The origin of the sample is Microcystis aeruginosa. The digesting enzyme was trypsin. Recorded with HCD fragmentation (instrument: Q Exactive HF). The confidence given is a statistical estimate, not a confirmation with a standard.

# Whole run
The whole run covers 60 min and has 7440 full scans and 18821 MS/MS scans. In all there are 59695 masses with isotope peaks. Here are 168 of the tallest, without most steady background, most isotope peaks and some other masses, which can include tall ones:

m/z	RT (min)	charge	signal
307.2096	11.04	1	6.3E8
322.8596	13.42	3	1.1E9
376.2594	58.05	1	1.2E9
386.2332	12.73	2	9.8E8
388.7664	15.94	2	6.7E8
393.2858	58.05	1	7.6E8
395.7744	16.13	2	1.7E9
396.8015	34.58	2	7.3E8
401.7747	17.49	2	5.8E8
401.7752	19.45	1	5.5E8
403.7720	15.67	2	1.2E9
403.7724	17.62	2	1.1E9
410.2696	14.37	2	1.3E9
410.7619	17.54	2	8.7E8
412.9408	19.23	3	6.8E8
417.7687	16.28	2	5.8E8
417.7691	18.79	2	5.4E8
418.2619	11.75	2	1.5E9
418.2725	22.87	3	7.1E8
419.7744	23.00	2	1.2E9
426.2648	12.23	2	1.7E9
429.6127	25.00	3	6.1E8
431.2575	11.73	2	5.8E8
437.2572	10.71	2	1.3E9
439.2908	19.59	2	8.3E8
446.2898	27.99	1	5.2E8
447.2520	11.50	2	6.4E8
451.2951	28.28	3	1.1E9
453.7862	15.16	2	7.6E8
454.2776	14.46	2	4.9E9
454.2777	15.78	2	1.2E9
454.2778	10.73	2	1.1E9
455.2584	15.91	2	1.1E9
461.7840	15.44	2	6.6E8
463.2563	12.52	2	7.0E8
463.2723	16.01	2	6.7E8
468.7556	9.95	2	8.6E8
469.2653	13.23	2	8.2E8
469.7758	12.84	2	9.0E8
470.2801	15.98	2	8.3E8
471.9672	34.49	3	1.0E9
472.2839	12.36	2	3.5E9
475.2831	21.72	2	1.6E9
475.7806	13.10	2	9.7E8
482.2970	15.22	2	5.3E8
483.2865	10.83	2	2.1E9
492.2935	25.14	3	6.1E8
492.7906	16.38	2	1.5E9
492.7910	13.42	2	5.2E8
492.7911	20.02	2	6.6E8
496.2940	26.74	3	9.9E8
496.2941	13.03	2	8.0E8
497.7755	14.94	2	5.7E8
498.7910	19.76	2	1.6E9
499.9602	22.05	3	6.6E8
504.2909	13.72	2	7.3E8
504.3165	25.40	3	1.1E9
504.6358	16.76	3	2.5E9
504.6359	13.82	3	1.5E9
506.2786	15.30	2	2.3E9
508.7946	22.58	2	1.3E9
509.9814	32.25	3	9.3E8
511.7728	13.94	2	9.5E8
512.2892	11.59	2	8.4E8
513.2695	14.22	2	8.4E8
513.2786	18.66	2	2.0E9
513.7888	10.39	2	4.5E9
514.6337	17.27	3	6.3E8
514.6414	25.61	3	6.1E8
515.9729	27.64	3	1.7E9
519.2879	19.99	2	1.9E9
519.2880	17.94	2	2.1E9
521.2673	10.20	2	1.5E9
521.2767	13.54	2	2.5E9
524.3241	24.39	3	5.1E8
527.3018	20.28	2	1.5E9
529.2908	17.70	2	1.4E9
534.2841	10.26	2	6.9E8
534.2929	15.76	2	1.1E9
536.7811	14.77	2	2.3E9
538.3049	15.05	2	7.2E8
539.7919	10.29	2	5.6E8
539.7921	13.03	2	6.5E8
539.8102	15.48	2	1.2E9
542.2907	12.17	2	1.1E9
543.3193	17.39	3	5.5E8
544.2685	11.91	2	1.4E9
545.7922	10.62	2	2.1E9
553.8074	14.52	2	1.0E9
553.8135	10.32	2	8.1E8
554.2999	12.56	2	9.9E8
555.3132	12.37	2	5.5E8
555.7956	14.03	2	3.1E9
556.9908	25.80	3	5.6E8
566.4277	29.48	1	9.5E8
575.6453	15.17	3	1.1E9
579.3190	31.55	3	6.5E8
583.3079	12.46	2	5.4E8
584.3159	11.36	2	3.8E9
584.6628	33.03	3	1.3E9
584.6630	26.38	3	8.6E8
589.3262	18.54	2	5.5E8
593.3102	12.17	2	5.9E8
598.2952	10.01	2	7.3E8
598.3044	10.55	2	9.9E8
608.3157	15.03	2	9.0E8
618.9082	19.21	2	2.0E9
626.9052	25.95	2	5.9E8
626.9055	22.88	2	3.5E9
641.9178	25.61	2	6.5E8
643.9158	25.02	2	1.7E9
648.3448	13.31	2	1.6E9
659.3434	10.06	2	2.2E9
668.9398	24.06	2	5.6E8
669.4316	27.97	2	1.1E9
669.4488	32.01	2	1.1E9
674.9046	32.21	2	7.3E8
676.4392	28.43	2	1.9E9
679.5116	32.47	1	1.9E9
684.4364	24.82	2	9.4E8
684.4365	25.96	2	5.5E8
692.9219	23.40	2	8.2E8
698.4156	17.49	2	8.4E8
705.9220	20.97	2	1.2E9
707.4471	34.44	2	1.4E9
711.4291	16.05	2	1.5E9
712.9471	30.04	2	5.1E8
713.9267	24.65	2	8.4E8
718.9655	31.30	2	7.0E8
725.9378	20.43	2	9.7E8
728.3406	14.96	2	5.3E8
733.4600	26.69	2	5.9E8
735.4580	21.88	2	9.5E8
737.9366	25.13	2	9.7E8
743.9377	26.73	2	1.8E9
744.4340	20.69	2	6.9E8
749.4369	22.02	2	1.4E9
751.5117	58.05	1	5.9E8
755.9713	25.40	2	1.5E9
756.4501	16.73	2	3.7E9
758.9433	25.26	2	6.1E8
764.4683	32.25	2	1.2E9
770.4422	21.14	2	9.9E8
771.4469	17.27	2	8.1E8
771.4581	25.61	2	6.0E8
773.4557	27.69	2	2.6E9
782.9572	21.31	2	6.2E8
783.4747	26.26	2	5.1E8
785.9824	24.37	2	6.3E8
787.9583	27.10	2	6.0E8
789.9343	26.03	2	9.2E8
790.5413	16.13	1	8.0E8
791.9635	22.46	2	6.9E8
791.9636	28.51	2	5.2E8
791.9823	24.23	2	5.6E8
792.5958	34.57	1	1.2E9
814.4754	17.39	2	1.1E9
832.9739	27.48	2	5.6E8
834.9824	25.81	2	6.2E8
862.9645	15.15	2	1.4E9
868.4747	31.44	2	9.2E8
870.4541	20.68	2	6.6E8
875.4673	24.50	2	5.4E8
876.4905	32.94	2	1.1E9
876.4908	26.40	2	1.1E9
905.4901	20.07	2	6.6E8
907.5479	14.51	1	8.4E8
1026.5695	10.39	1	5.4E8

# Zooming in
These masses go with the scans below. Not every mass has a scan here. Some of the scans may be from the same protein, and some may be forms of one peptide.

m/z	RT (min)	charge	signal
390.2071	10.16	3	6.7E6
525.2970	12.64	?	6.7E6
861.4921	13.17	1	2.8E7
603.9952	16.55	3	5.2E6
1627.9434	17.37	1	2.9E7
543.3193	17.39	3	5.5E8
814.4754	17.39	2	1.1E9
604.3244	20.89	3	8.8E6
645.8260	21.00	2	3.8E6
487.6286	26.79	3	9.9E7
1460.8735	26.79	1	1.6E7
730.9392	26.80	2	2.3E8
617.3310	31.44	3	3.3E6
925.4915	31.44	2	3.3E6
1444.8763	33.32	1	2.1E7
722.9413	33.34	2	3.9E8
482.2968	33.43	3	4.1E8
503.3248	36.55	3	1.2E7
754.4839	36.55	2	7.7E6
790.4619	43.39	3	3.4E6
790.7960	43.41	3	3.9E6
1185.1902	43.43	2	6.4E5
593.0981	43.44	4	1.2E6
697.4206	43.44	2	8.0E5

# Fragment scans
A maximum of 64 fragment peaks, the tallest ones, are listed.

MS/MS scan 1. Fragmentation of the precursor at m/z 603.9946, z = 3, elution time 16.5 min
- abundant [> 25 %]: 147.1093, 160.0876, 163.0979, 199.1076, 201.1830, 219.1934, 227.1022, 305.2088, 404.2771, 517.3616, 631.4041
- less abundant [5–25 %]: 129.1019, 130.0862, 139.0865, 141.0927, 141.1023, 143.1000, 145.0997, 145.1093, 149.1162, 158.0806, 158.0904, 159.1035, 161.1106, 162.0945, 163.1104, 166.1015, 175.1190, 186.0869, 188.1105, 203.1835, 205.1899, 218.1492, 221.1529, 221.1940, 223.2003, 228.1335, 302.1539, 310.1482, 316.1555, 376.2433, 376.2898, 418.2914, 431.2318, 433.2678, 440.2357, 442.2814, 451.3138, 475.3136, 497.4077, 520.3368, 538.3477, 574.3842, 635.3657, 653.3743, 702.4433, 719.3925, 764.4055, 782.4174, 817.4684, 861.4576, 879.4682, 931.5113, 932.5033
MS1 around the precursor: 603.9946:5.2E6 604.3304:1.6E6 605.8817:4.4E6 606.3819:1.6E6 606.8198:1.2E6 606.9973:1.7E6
Leading candidate: [+304.2054]-VINADNPEDSK[+304.2054], probability 99%
Protein: ATP synthase subunit beta (atpD, B0JFM7)
Interpreted peaks:
305.2088: tag ion
404.2771: b1
431.2318: y5-H2O^2+
440.2357: y5^2+
451.3138: y1
517.3616: b2
520.3368: y2-H2O
538.3477: y2
631.4041: b3
635.3657: y3-H2O
653.3743: y3
702.4433: b4
764.4055: y4-H2O
782.4174: y4
817.4684: b5
861.4576: y5-H2O
879.4682: y5
931.5113: b6

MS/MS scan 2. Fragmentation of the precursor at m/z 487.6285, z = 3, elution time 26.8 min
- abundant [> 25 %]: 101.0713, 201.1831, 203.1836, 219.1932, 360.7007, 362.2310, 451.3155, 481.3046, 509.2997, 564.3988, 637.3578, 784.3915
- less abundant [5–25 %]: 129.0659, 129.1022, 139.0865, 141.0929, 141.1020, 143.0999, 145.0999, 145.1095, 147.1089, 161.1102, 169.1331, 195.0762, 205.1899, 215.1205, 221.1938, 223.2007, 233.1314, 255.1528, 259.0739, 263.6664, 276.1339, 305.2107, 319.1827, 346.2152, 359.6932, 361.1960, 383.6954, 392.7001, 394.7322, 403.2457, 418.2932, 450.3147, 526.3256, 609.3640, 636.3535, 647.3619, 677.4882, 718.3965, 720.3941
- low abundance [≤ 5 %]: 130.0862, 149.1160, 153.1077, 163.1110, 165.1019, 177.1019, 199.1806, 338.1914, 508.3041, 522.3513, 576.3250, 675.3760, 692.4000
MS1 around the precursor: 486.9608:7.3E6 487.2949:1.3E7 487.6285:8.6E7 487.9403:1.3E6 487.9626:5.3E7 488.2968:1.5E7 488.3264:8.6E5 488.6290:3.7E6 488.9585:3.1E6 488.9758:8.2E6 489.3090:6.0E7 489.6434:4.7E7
Leading candidate: [+304.2054]-GFQM[+15.9949]ILK[+304.2054], probability 99%
Protein: ATP synthase subunit beta (atpD, B0JFM7)
Interpreted peaks:
101.0713: Q immonium
276.1339: int FQ
305.2107: tag ion
362.2310: b1
451.3155: y1
481.3046: a2
509.2997: b2
564.3988: y2
609.3640: a3
637.3578: b3
677.4882: y3
720.3941: b4-CH4SO
784.3915: b4

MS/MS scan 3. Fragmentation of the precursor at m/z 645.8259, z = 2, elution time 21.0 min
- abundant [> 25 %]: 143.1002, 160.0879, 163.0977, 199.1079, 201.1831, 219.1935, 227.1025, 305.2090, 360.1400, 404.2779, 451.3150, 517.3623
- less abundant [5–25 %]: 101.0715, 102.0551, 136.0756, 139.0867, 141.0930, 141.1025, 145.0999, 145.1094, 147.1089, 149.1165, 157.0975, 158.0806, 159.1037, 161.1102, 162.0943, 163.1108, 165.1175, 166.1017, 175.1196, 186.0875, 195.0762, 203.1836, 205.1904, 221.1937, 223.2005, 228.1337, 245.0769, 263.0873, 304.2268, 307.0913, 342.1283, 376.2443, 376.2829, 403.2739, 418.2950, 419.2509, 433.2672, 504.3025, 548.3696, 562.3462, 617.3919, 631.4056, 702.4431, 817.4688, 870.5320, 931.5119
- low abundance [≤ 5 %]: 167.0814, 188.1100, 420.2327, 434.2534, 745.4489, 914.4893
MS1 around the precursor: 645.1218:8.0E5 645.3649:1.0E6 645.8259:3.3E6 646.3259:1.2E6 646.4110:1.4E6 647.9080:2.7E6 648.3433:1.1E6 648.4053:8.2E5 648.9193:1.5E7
Against scan 1, this peptide measures about 519.32 Da lighter. Shared peaks include that scan's b1, b2, b3, b4, b5 and b6. Shifted by that mass: scan 1's y4 to 263.0873 (y2 here), y5 to 360.1400 (y3 here).
Leading candidate: [+304.2054]-VINADNPED, probability 99%
Protein: ATP synthase subunit beta (atpD, B0JFM7)
Interpreted peaks:
102.0551: E immonium
245.0769: y2-H2O
263.0873: y2
305.2090: tag ion
342.1283: y3-H2O
360.1400: y3
376.2829: a1
404.2779: b1
517.3623: b2
631.4056: b3
702.4431: b4
817.4688: b5
914.4893: b6-NH3
931.5119: b6

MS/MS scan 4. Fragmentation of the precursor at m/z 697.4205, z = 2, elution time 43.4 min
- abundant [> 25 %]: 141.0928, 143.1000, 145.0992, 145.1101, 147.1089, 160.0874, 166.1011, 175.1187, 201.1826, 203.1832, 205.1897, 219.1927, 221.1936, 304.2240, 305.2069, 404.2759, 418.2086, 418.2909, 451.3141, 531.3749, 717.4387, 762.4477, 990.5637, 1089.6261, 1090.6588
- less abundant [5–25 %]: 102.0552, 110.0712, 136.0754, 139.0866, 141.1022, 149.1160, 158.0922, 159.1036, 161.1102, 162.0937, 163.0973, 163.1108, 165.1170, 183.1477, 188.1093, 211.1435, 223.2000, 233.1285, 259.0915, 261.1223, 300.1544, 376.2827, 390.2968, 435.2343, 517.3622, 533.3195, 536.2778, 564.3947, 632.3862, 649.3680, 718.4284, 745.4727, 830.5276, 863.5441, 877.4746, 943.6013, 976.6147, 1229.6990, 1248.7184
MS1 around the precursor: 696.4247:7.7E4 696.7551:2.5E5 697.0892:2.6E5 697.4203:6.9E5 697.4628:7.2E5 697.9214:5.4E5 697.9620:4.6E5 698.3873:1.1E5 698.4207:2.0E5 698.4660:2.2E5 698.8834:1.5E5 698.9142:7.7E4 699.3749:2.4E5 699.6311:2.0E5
Leading candidate: [+304.2054]-VIDLLTPYR, probability 99%
Protein: ATP synthase subunit beta (atpD, B0JFM7)
Interpreted peaks:
136.0754: Y immonium
158.0922: y1-NH3
175.1187: y1
376.2827: a1
404.2759: b1
418.2086: y3-NH3
435.2343: y3
517.3622: b2
536.2778: y4
632.3862: b3
649.3680: y5
745.4727: b4
762.4477: y6
877.4746: y7
990.5637: y8

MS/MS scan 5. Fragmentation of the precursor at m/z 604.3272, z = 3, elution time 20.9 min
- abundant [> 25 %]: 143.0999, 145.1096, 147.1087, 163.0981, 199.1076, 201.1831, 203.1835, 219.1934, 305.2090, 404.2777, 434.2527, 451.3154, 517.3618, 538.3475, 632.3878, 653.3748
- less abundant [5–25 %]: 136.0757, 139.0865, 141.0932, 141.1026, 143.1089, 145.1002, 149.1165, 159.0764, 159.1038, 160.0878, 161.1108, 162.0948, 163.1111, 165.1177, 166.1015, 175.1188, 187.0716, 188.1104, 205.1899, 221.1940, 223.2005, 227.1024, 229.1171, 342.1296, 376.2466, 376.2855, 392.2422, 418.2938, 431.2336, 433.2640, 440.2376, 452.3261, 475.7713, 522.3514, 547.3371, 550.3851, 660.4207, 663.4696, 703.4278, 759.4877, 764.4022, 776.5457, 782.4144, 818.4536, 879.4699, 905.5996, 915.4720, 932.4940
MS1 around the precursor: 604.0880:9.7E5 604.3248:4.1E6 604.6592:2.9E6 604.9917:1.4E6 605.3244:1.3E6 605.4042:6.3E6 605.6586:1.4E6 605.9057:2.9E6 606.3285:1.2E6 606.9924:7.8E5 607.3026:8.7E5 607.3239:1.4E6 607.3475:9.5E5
Compared with scan 1, the neutral mass is about 1.00 Da heavier. The peaks in common include that scan's b1, b2, y1, y2, y3, y4, y5 and y5^2+. Moved by the same mass: that scan's b3 to 632.3878, b4 to 703.4278, b5 to 818.4536, b6 to 932.4940.
Leading candidate: [+304.2054]-VIN[+0.9840]ADNPEDSK[+304.2054], probability 99%
Protein: ATP synthase subunit beta (atpD, B0JFM7)
Interpreted peaks:
305.2090: tag ion
342.1296: int PED
376.2855: a1
404.2777: b1
431.2336: y5-H2O^2+
440.2376: y5^2+
451.3154: y1
517.3618: b2
538.3475: y2
632.3878: b3
653.3748: y3
703.4278: b4
764.4022: y4-H2O
782.4144: y4
818.4536: b5
879.4699: y5
915.4720: b6-NH3
932.4940: b6

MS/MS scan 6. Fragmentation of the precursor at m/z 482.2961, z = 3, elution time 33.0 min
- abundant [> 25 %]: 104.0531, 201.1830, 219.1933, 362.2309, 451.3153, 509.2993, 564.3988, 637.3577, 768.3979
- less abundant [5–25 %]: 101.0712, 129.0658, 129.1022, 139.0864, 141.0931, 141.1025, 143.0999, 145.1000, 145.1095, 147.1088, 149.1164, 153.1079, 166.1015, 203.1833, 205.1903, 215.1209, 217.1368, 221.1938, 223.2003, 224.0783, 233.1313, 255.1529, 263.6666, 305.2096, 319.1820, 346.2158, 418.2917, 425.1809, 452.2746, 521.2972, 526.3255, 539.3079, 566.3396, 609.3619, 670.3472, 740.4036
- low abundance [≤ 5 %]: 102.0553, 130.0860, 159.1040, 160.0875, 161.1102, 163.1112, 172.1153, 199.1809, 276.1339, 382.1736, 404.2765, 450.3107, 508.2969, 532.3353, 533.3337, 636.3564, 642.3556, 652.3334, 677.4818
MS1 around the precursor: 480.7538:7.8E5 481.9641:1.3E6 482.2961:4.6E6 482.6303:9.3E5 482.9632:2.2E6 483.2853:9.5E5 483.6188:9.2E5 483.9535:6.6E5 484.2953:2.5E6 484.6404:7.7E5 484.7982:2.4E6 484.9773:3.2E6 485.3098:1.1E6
Against scan 2, this peptide measures about 16.00 Da lighter. The peaks in common include that scan's b1, b2, b3, y1, y2 and y3. Moved by the same mass: scan 2's b4 to 768.3979.
Leading candidate: [+304.2054]-GFQMILK[+304.2054], probability 99%
Protein: ATP synthase subunit beta (atpD, B0JFM7)
Interpreted peaks:
101.0712: Q immonium
104.0531: M immonium
276.1339: int FQ
305.2096: tag ion
362.2309: b1
451.3153: y1
509.2993: b2
564.3988: y2
609.3619: a3
637.3577: b3
677.4818: y3
740.4036: a4
768.3979: b4

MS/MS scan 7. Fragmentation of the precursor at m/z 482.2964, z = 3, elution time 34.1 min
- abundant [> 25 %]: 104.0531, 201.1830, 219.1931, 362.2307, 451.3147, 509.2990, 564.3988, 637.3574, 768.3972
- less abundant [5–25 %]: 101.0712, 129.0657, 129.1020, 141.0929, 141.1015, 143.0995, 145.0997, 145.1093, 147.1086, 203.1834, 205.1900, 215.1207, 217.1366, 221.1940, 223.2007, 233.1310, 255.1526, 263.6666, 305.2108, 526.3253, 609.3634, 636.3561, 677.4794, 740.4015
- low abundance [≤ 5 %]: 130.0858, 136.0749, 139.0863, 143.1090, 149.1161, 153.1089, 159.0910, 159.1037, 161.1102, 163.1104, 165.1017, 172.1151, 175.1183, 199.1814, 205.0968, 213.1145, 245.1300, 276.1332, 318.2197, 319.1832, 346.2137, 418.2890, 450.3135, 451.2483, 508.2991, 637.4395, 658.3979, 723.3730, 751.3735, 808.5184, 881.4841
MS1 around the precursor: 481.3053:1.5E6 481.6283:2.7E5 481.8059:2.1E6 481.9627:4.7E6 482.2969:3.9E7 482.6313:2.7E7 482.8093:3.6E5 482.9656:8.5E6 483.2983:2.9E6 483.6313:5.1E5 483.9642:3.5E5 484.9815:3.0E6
The same precursor as scan 6. The peaks in common include scan 6's b1, b2, b3, b4, y1, y2 and y3.
Leading candidate: [+304.2054]-GFQMILK[+304.2054], probability 99%
Protein: ATP synthase subunit beta (atpD, B0JFM7)
Interpreted peaks:
101.0712: Q immonium
104.0531: M immonium
217.1366: int MI-CO
245.1300: int MI
276.1332: int FQ
305.2108: tag ion
362.2307: b1
451.3147: y1
509.2990: b2
564.3988: y2
609.3634: a3
637.3574: b3
677.4794: y3
740.4015: a4
751.3735: b4-NH3
768.3972: b4
808.5184: y4
881.4841: b5

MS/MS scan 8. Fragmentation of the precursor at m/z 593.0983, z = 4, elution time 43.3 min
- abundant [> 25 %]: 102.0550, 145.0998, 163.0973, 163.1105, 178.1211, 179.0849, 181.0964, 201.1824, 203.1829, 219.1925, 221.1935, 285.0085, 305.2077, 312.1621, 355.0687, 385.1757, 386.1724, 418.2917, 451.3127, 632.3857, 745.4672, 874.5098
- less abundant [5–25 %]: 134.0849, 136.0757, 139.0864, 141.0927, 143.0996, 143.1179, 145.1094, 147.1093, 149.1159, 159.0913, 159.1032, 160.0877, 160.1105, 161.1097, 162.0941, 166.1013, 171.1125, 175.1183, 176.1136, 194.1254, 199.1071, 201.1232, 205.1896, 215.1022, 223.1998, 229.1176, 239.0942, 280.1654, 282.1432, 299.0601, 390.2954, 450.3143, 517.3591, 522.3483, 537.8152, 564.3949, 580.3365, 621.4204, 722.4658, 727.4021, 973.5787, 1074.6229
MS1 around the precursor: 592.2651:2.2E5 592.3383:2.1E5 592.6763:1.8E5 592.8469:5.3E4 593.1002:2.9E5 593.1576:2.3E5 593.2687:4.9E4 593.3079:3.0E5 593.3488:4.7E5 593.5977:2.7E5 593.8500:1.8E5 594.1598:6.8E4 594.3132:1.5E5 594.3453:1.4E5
Leading candidate: [+304.2054]-LVDLEVTPTVFETGIK[+304.2054], probability 99%
Protein: ATP synthase subunit beta (atpD, B0JFM7)
Interpreted peaks:
102.0550: E immonium
305.2077: tag ion
390.2954: a1
418.2917: b1
451.3127: y1
517.3591: b2
564.3949: y2
621.4204: y3
632.3857: b3
722.4658: y4
745.4672: b4
874.5098: b5
973.5787: b6
1074.6229: b7

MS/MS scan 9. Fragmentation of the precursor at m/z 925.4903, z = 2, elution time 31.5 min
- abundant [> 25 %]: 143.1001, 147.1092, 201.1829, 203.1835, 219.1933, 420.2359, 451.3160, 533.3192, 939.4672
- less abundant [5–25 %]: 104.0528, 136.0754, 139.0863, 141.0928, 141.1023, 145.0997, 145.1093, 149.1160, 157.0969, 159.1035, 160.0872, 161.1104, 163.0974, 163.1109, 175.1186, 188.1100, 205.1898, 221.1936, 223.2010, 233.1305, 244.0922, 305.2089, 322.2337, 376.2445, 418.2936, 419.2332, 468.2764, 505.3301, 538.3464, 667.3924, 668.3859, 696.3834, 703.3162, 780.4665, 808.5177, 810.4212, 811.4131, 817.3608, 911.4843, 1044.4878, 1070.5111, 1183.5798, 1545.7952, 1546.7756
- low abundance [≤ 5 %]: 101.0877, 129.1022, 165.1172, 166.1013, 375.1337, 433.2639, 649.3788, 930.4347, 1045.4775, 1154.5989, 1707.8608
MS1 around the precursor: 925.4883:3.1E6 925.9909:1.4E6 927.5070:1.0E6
Leading candidate: [+304.2054]-DLYNEMIESK[+304.2054], probability 99%
Protein: ATP synthase subunit beta (atpD, B0JFM7)
Interpreted peaks:
104.0528: M immonium
136.0754: Y immonium
305.2089: tag ion
375.1337: int NEM
420.2359: b1
451.3160: y1
505.3301: a2
533.3192: b2
538.3464: y2
649.3788: y3-H2O
667.3924: y3
668.3859: a3
696.3834: b3
780.4665: y4
810.4212: b4
939.4672: b5
1070.5111: b6
1154.5989: y7
1183.5798: b7

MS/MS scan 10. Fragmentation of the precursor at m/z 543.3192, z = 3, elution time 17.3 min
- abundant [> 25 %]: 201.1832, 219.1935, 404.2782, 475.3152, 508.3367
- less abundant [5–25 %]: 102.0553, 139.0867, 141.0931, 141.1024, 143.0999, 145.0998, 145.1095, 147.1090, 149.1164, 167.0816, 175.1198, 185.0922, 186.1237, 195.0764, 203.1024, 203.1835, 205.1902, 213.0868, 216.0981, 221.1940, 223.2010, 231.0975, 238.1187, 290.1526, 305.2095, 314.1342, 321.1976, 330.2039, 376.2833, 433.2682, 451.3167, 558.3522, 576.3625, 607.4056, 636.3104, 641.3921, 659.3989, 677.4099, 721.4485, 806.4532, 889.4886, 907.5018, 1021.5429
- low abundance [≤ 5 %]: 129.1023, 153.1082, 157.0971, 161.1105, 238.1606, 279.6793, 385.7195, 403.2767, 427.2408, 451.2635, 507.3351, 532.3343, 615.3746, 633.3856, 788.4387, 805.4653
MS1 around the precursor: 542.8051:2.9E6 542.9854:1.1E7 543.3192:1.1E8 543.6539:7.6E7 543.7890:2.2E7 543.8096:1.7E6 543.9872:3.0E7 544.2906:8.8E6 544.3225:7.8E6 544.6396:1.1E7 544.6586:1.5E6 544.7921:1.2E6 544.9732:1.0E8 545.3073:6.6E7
Leading candidate: [+304.2054]-VATTETNVGK[+304.2054], probability 99%
Protein: ATP synthase subunit beta (atpD, B0JFM7)
Interpreted peaks:
102.0553: E immonium
129.1023: int VG-CO
157.0971: int VG
185.0922: int TT-H2O
203.1024: int TT
213.0868: int TE-H2O
216.0981: int TN
231.0975: int TE
305.2095: tag ion
376.2833: a1
404.2782: b1
451.3167: y1
475.3152: b2
508.3367: y2
558.3522: b3-H2O
576.3625: b3
607.4056: y3
659.3989: b4-H2O
677.4099: b4
721.4485: y4
788.4387: b5-H2O
805.4653: y5-NH3
806.4532: b5
889.4886: b6-H2O
907.5018: b6
1021.5429: b7

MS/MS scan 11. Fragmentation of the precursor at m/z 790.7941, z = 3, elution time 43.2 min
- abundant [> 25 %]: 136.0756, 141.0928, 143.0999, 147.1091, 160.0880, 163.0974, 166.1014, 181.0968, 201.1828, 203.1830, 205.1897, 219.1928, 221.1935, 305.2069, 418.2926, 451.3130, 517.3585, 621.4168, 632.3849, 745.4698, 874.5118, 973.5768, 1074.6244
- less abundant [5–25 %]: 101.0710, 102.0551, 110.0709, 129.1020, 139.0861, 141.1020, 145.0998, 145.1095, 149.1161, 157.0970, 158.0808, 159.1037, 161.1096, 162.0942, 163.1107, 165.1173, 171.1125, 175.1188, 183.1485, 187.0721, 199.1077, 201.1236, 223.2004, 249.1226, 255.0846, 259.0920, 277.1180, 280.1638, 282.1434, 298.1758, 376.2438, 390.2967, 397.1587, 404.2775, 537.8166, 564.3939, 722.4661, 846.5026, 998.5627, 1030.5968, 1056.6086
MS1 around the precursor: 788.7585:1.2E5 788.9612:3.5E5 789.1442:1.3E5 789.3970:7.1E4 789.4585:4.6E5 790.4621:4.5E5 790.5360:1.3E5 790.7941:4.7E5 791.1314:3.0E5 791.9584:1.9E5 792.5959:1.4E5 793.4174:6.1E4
Leading candidate: [+304.2054]-LVDLEVTPTVFETGIK[+304.2054] isolated at M+1, probability 99%
Protein: ATP synthase subunit beta (atpD, B0JFM7)
Interpreted peaks:
102.0551: E immonium
305.2069: tag ion
390.2967: a1
418.2926: b1
451.3130: y1
517.3585: b2
564.3939: y2
621.4168: y3
632.3849: b3
722.4661: y4
745.4698: b4
874.5118: b5
973.5768: b6
998.5627: y6
1056.6086: b7-H2O
1074.6244: b7

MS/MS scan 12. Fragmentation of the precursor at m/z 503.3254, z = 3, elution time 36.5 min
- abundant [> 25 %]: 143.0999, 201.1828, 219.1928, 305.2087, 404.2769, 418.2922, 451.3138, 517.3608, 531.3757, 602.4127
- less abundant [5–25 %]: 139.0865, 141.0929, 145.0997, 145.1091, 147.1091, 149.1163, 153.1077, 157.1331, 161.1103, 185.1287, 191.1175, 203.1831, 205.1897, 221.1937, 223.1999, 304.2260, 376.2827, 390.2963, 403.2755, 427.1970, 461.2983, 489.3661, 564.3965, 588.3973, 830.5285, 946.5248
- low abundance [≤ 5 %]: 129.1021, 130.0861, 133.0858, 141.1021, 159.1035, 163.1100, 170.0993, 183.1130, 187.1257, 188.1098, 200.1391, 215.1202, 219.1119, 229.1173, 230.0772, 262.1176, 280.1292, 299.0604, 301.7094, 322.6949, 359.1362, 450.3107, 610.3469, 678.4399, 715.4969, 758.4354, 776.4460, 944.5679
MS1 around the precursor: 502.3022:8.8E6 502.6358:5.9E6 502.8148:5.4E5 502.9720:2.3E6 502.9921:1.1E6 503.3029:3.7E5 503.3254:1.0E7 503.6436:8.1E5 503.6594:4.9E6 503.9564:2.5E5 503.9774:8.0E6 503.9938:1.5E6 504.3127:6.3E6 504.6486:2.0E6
Leading candidate: [+304.2054]-IIALDNLK[+304.2054], probability 99%
Protein: NAD-dependent epimerase/dehydratase (MAE_46390, B0JUL3)
Interpreted peaks:
305.2087: tag ion
390.2963: a1
418.2922: b1
451.3138: y1
531.3757: b2
564.3965: y2
602.4127: b3
678.4399: y3
715.4969: b4
776.4460: y4-NH3
830.5285: b5
944.5679: b6

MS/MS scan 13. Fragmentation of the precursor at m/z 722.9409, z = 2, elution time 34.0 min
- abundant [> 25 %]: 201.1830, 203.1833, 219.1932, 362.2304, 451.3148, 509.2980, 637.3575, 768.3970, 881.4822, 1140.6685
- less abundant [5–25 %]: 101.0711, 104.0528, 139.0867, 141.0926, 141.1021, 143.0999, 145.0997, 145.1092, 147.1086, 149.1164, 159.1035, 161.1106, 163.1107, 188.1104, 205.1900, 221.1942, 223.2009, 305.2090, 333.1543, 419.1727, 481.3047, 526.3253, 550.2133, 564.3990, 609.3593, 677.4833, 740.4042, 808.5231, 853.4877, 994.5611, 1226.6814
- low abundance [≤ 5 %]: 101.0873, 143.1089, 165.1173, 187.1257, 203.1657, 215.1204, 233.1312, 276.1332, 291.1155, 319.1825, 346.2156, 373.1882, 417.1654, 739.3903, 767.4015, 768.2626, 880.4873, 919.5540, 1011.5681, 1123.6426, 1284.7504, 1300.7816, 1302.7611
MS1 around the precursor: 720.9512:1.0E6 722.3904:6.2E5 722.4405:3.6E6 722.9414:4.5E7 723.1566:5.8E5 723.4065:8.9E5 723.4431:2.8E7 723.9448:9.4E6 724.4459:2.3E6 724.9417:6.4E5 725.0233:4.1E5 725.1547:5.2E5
Same neutral mass as scan 7, in a different charge state and at about the same time. Shared peaks include scan 7's b2, b3, b4, b5, y1, y2, y3 and y4.
Leading candidate: [+304.2054]-GFQMILK[+304.2054], probability 99%
Protein: ATP synthase subunit beta (atpD, B0JFM7)
Interpreted peaks:
101.0711: Q immonium
104.0528: M immonium
305.2090: tag ion
362.2304: b1
373.1882: int QMI
451.3148: y1
481.3047: a2
509.2980: b2
564.3990: y2
609.3593: a3
637.3575: b3
677.4833: y3
740.4042: a4
768.3970: b4
808.5231: y4
853.4877: a5
881.4822: b5
919.5540: y5-NH3
994.5611: b6

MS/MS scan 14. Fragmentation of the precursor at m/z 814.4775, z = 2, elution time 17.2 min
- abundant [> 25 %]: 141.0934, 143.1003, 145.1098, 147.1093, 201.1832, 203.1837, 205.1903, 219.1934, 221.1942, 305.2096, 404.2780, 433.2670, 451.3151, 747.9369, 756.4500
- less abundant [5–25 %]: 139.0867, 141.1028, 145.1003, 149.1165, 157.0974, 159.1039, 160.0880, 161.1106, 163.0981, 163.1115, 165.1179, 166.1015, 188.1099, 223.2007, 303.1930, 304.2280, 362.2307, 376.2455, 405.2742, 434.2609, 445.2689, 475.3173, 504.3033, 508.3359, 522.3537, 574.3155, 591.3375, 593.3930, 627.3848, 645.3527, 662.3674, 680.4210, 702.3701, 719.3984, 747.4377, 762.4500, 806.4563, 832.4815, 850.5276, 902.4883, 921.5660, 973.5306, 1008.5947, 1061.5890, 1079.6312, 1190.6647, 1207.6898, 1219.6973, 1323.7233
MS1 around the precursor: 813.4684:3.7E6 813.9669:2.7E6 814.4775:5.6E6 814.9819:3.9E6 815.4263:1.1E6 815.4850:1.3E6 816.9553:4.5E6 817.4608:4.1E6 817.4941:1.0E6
Same neutral mass as scan 10, in a different charge state and at about the same time. Shared peaks include scan 10's b1, b2, b5, y1 and y2.
Leading candidate: [+304.2054]-VATTETNVGK[+304.2054], probability 90%
Protein: ATP synthase subunit beta (atpD, B0JFM7)
Interpreted peaks:
305.2096: tag ion
404.2780: b1
451.3151: y1
475.3173: b2
508.3359: y2
806.4563: b5

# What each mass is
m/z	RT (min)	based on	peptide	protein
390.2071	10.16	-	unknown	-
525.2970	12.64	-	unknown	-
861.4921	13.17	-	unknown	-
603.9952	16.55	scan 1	[+304.2054]-VINADNPEDSK[+304.2054]	atpD
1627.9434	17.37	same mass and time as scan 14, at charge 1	[+304.2054]-VATTETNVGK[+304.2054]	atpD
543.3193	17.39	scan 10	[+304.2054]-VATTETNVGK[+304.2054]	atpD
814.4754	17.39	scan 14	[+304.2054]-VATTETNVGK[+304.2054]	atpD
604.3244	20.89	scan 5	[+304.2054]-VIN[+0.9840]ADNPEDSK[+304.2054]	atpD
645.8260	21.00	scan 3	[+304.2054]-VINADNPED	atpD
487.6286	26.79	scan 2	[+304.2054]-GFQM[+15.9949]ILK[+304.2054]	atpD
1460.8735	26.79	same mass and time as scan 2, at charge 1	[+304.2054]-GFQM[+15.9949]ILK[+304.2054]	atpD
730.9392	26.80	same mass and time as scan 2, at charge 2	[+304.2054]-GFQM[+15.9949]ILK[+304.2054]	atpD
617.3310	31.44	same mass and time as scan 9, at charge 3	[+304.2054]-DLYNEMIESK[+304.2054]	atpD
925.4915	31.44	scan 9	[+304.2054]-DLYNEMIESK[+304.2054]	atpD
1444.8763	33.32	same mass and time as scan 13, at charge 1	[+304.2054]-GFQMILK[+304.2054]	atpD
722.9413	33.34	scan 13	[+304.2054]-GFQMILK[+304.2054]	atpD
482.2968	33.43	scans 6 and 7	[+304.2054]-GFQMILK[+304.2054]	atpD
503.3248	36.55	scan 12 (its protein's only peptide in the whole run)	[+304.2054]-IIALDNLK[+304.2054]	NAD-dependent epimerase/dehydratase (B0JUL3) (rests on one peptide)
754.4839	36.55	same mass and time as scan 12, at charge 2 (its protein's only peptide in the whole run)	[+304.2054]-IIALDNLK[+304.2054]	NAD-dependent epimerase/dehydratase (B0JUL3) (rests on one peptide)
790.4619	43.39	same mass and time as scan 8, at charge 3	[+304.2054]-LVDLEVTPTVFETGIK[+304.2054]	atpD
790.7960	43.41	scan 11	[+304.2054]-LVDLEVTPTVFETGIK[+304.2054] isolated at M+1	atpD
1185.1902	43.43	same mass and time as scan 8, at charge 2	[+304.2054]-LVDLEVTPTVFETGIK[+304.2054]	atpD
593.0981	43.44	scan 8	[+304.2054]-LVDLEVTPTVFETGIK[+304.2054]	atpD
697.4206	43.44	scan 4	[+304.2054]-VIDLLTPYR	atpD

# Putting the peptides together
- Scans 1, 2, 3, 4, 5, 6, 7, 8, 9, 10, 11, 13 and 14: 7 peptides of ATP synthase subunit beta (atpD, B0JFM7). These scans cover residues 2-11, 128-152, 200-220 and 446-452 of its 482 residues.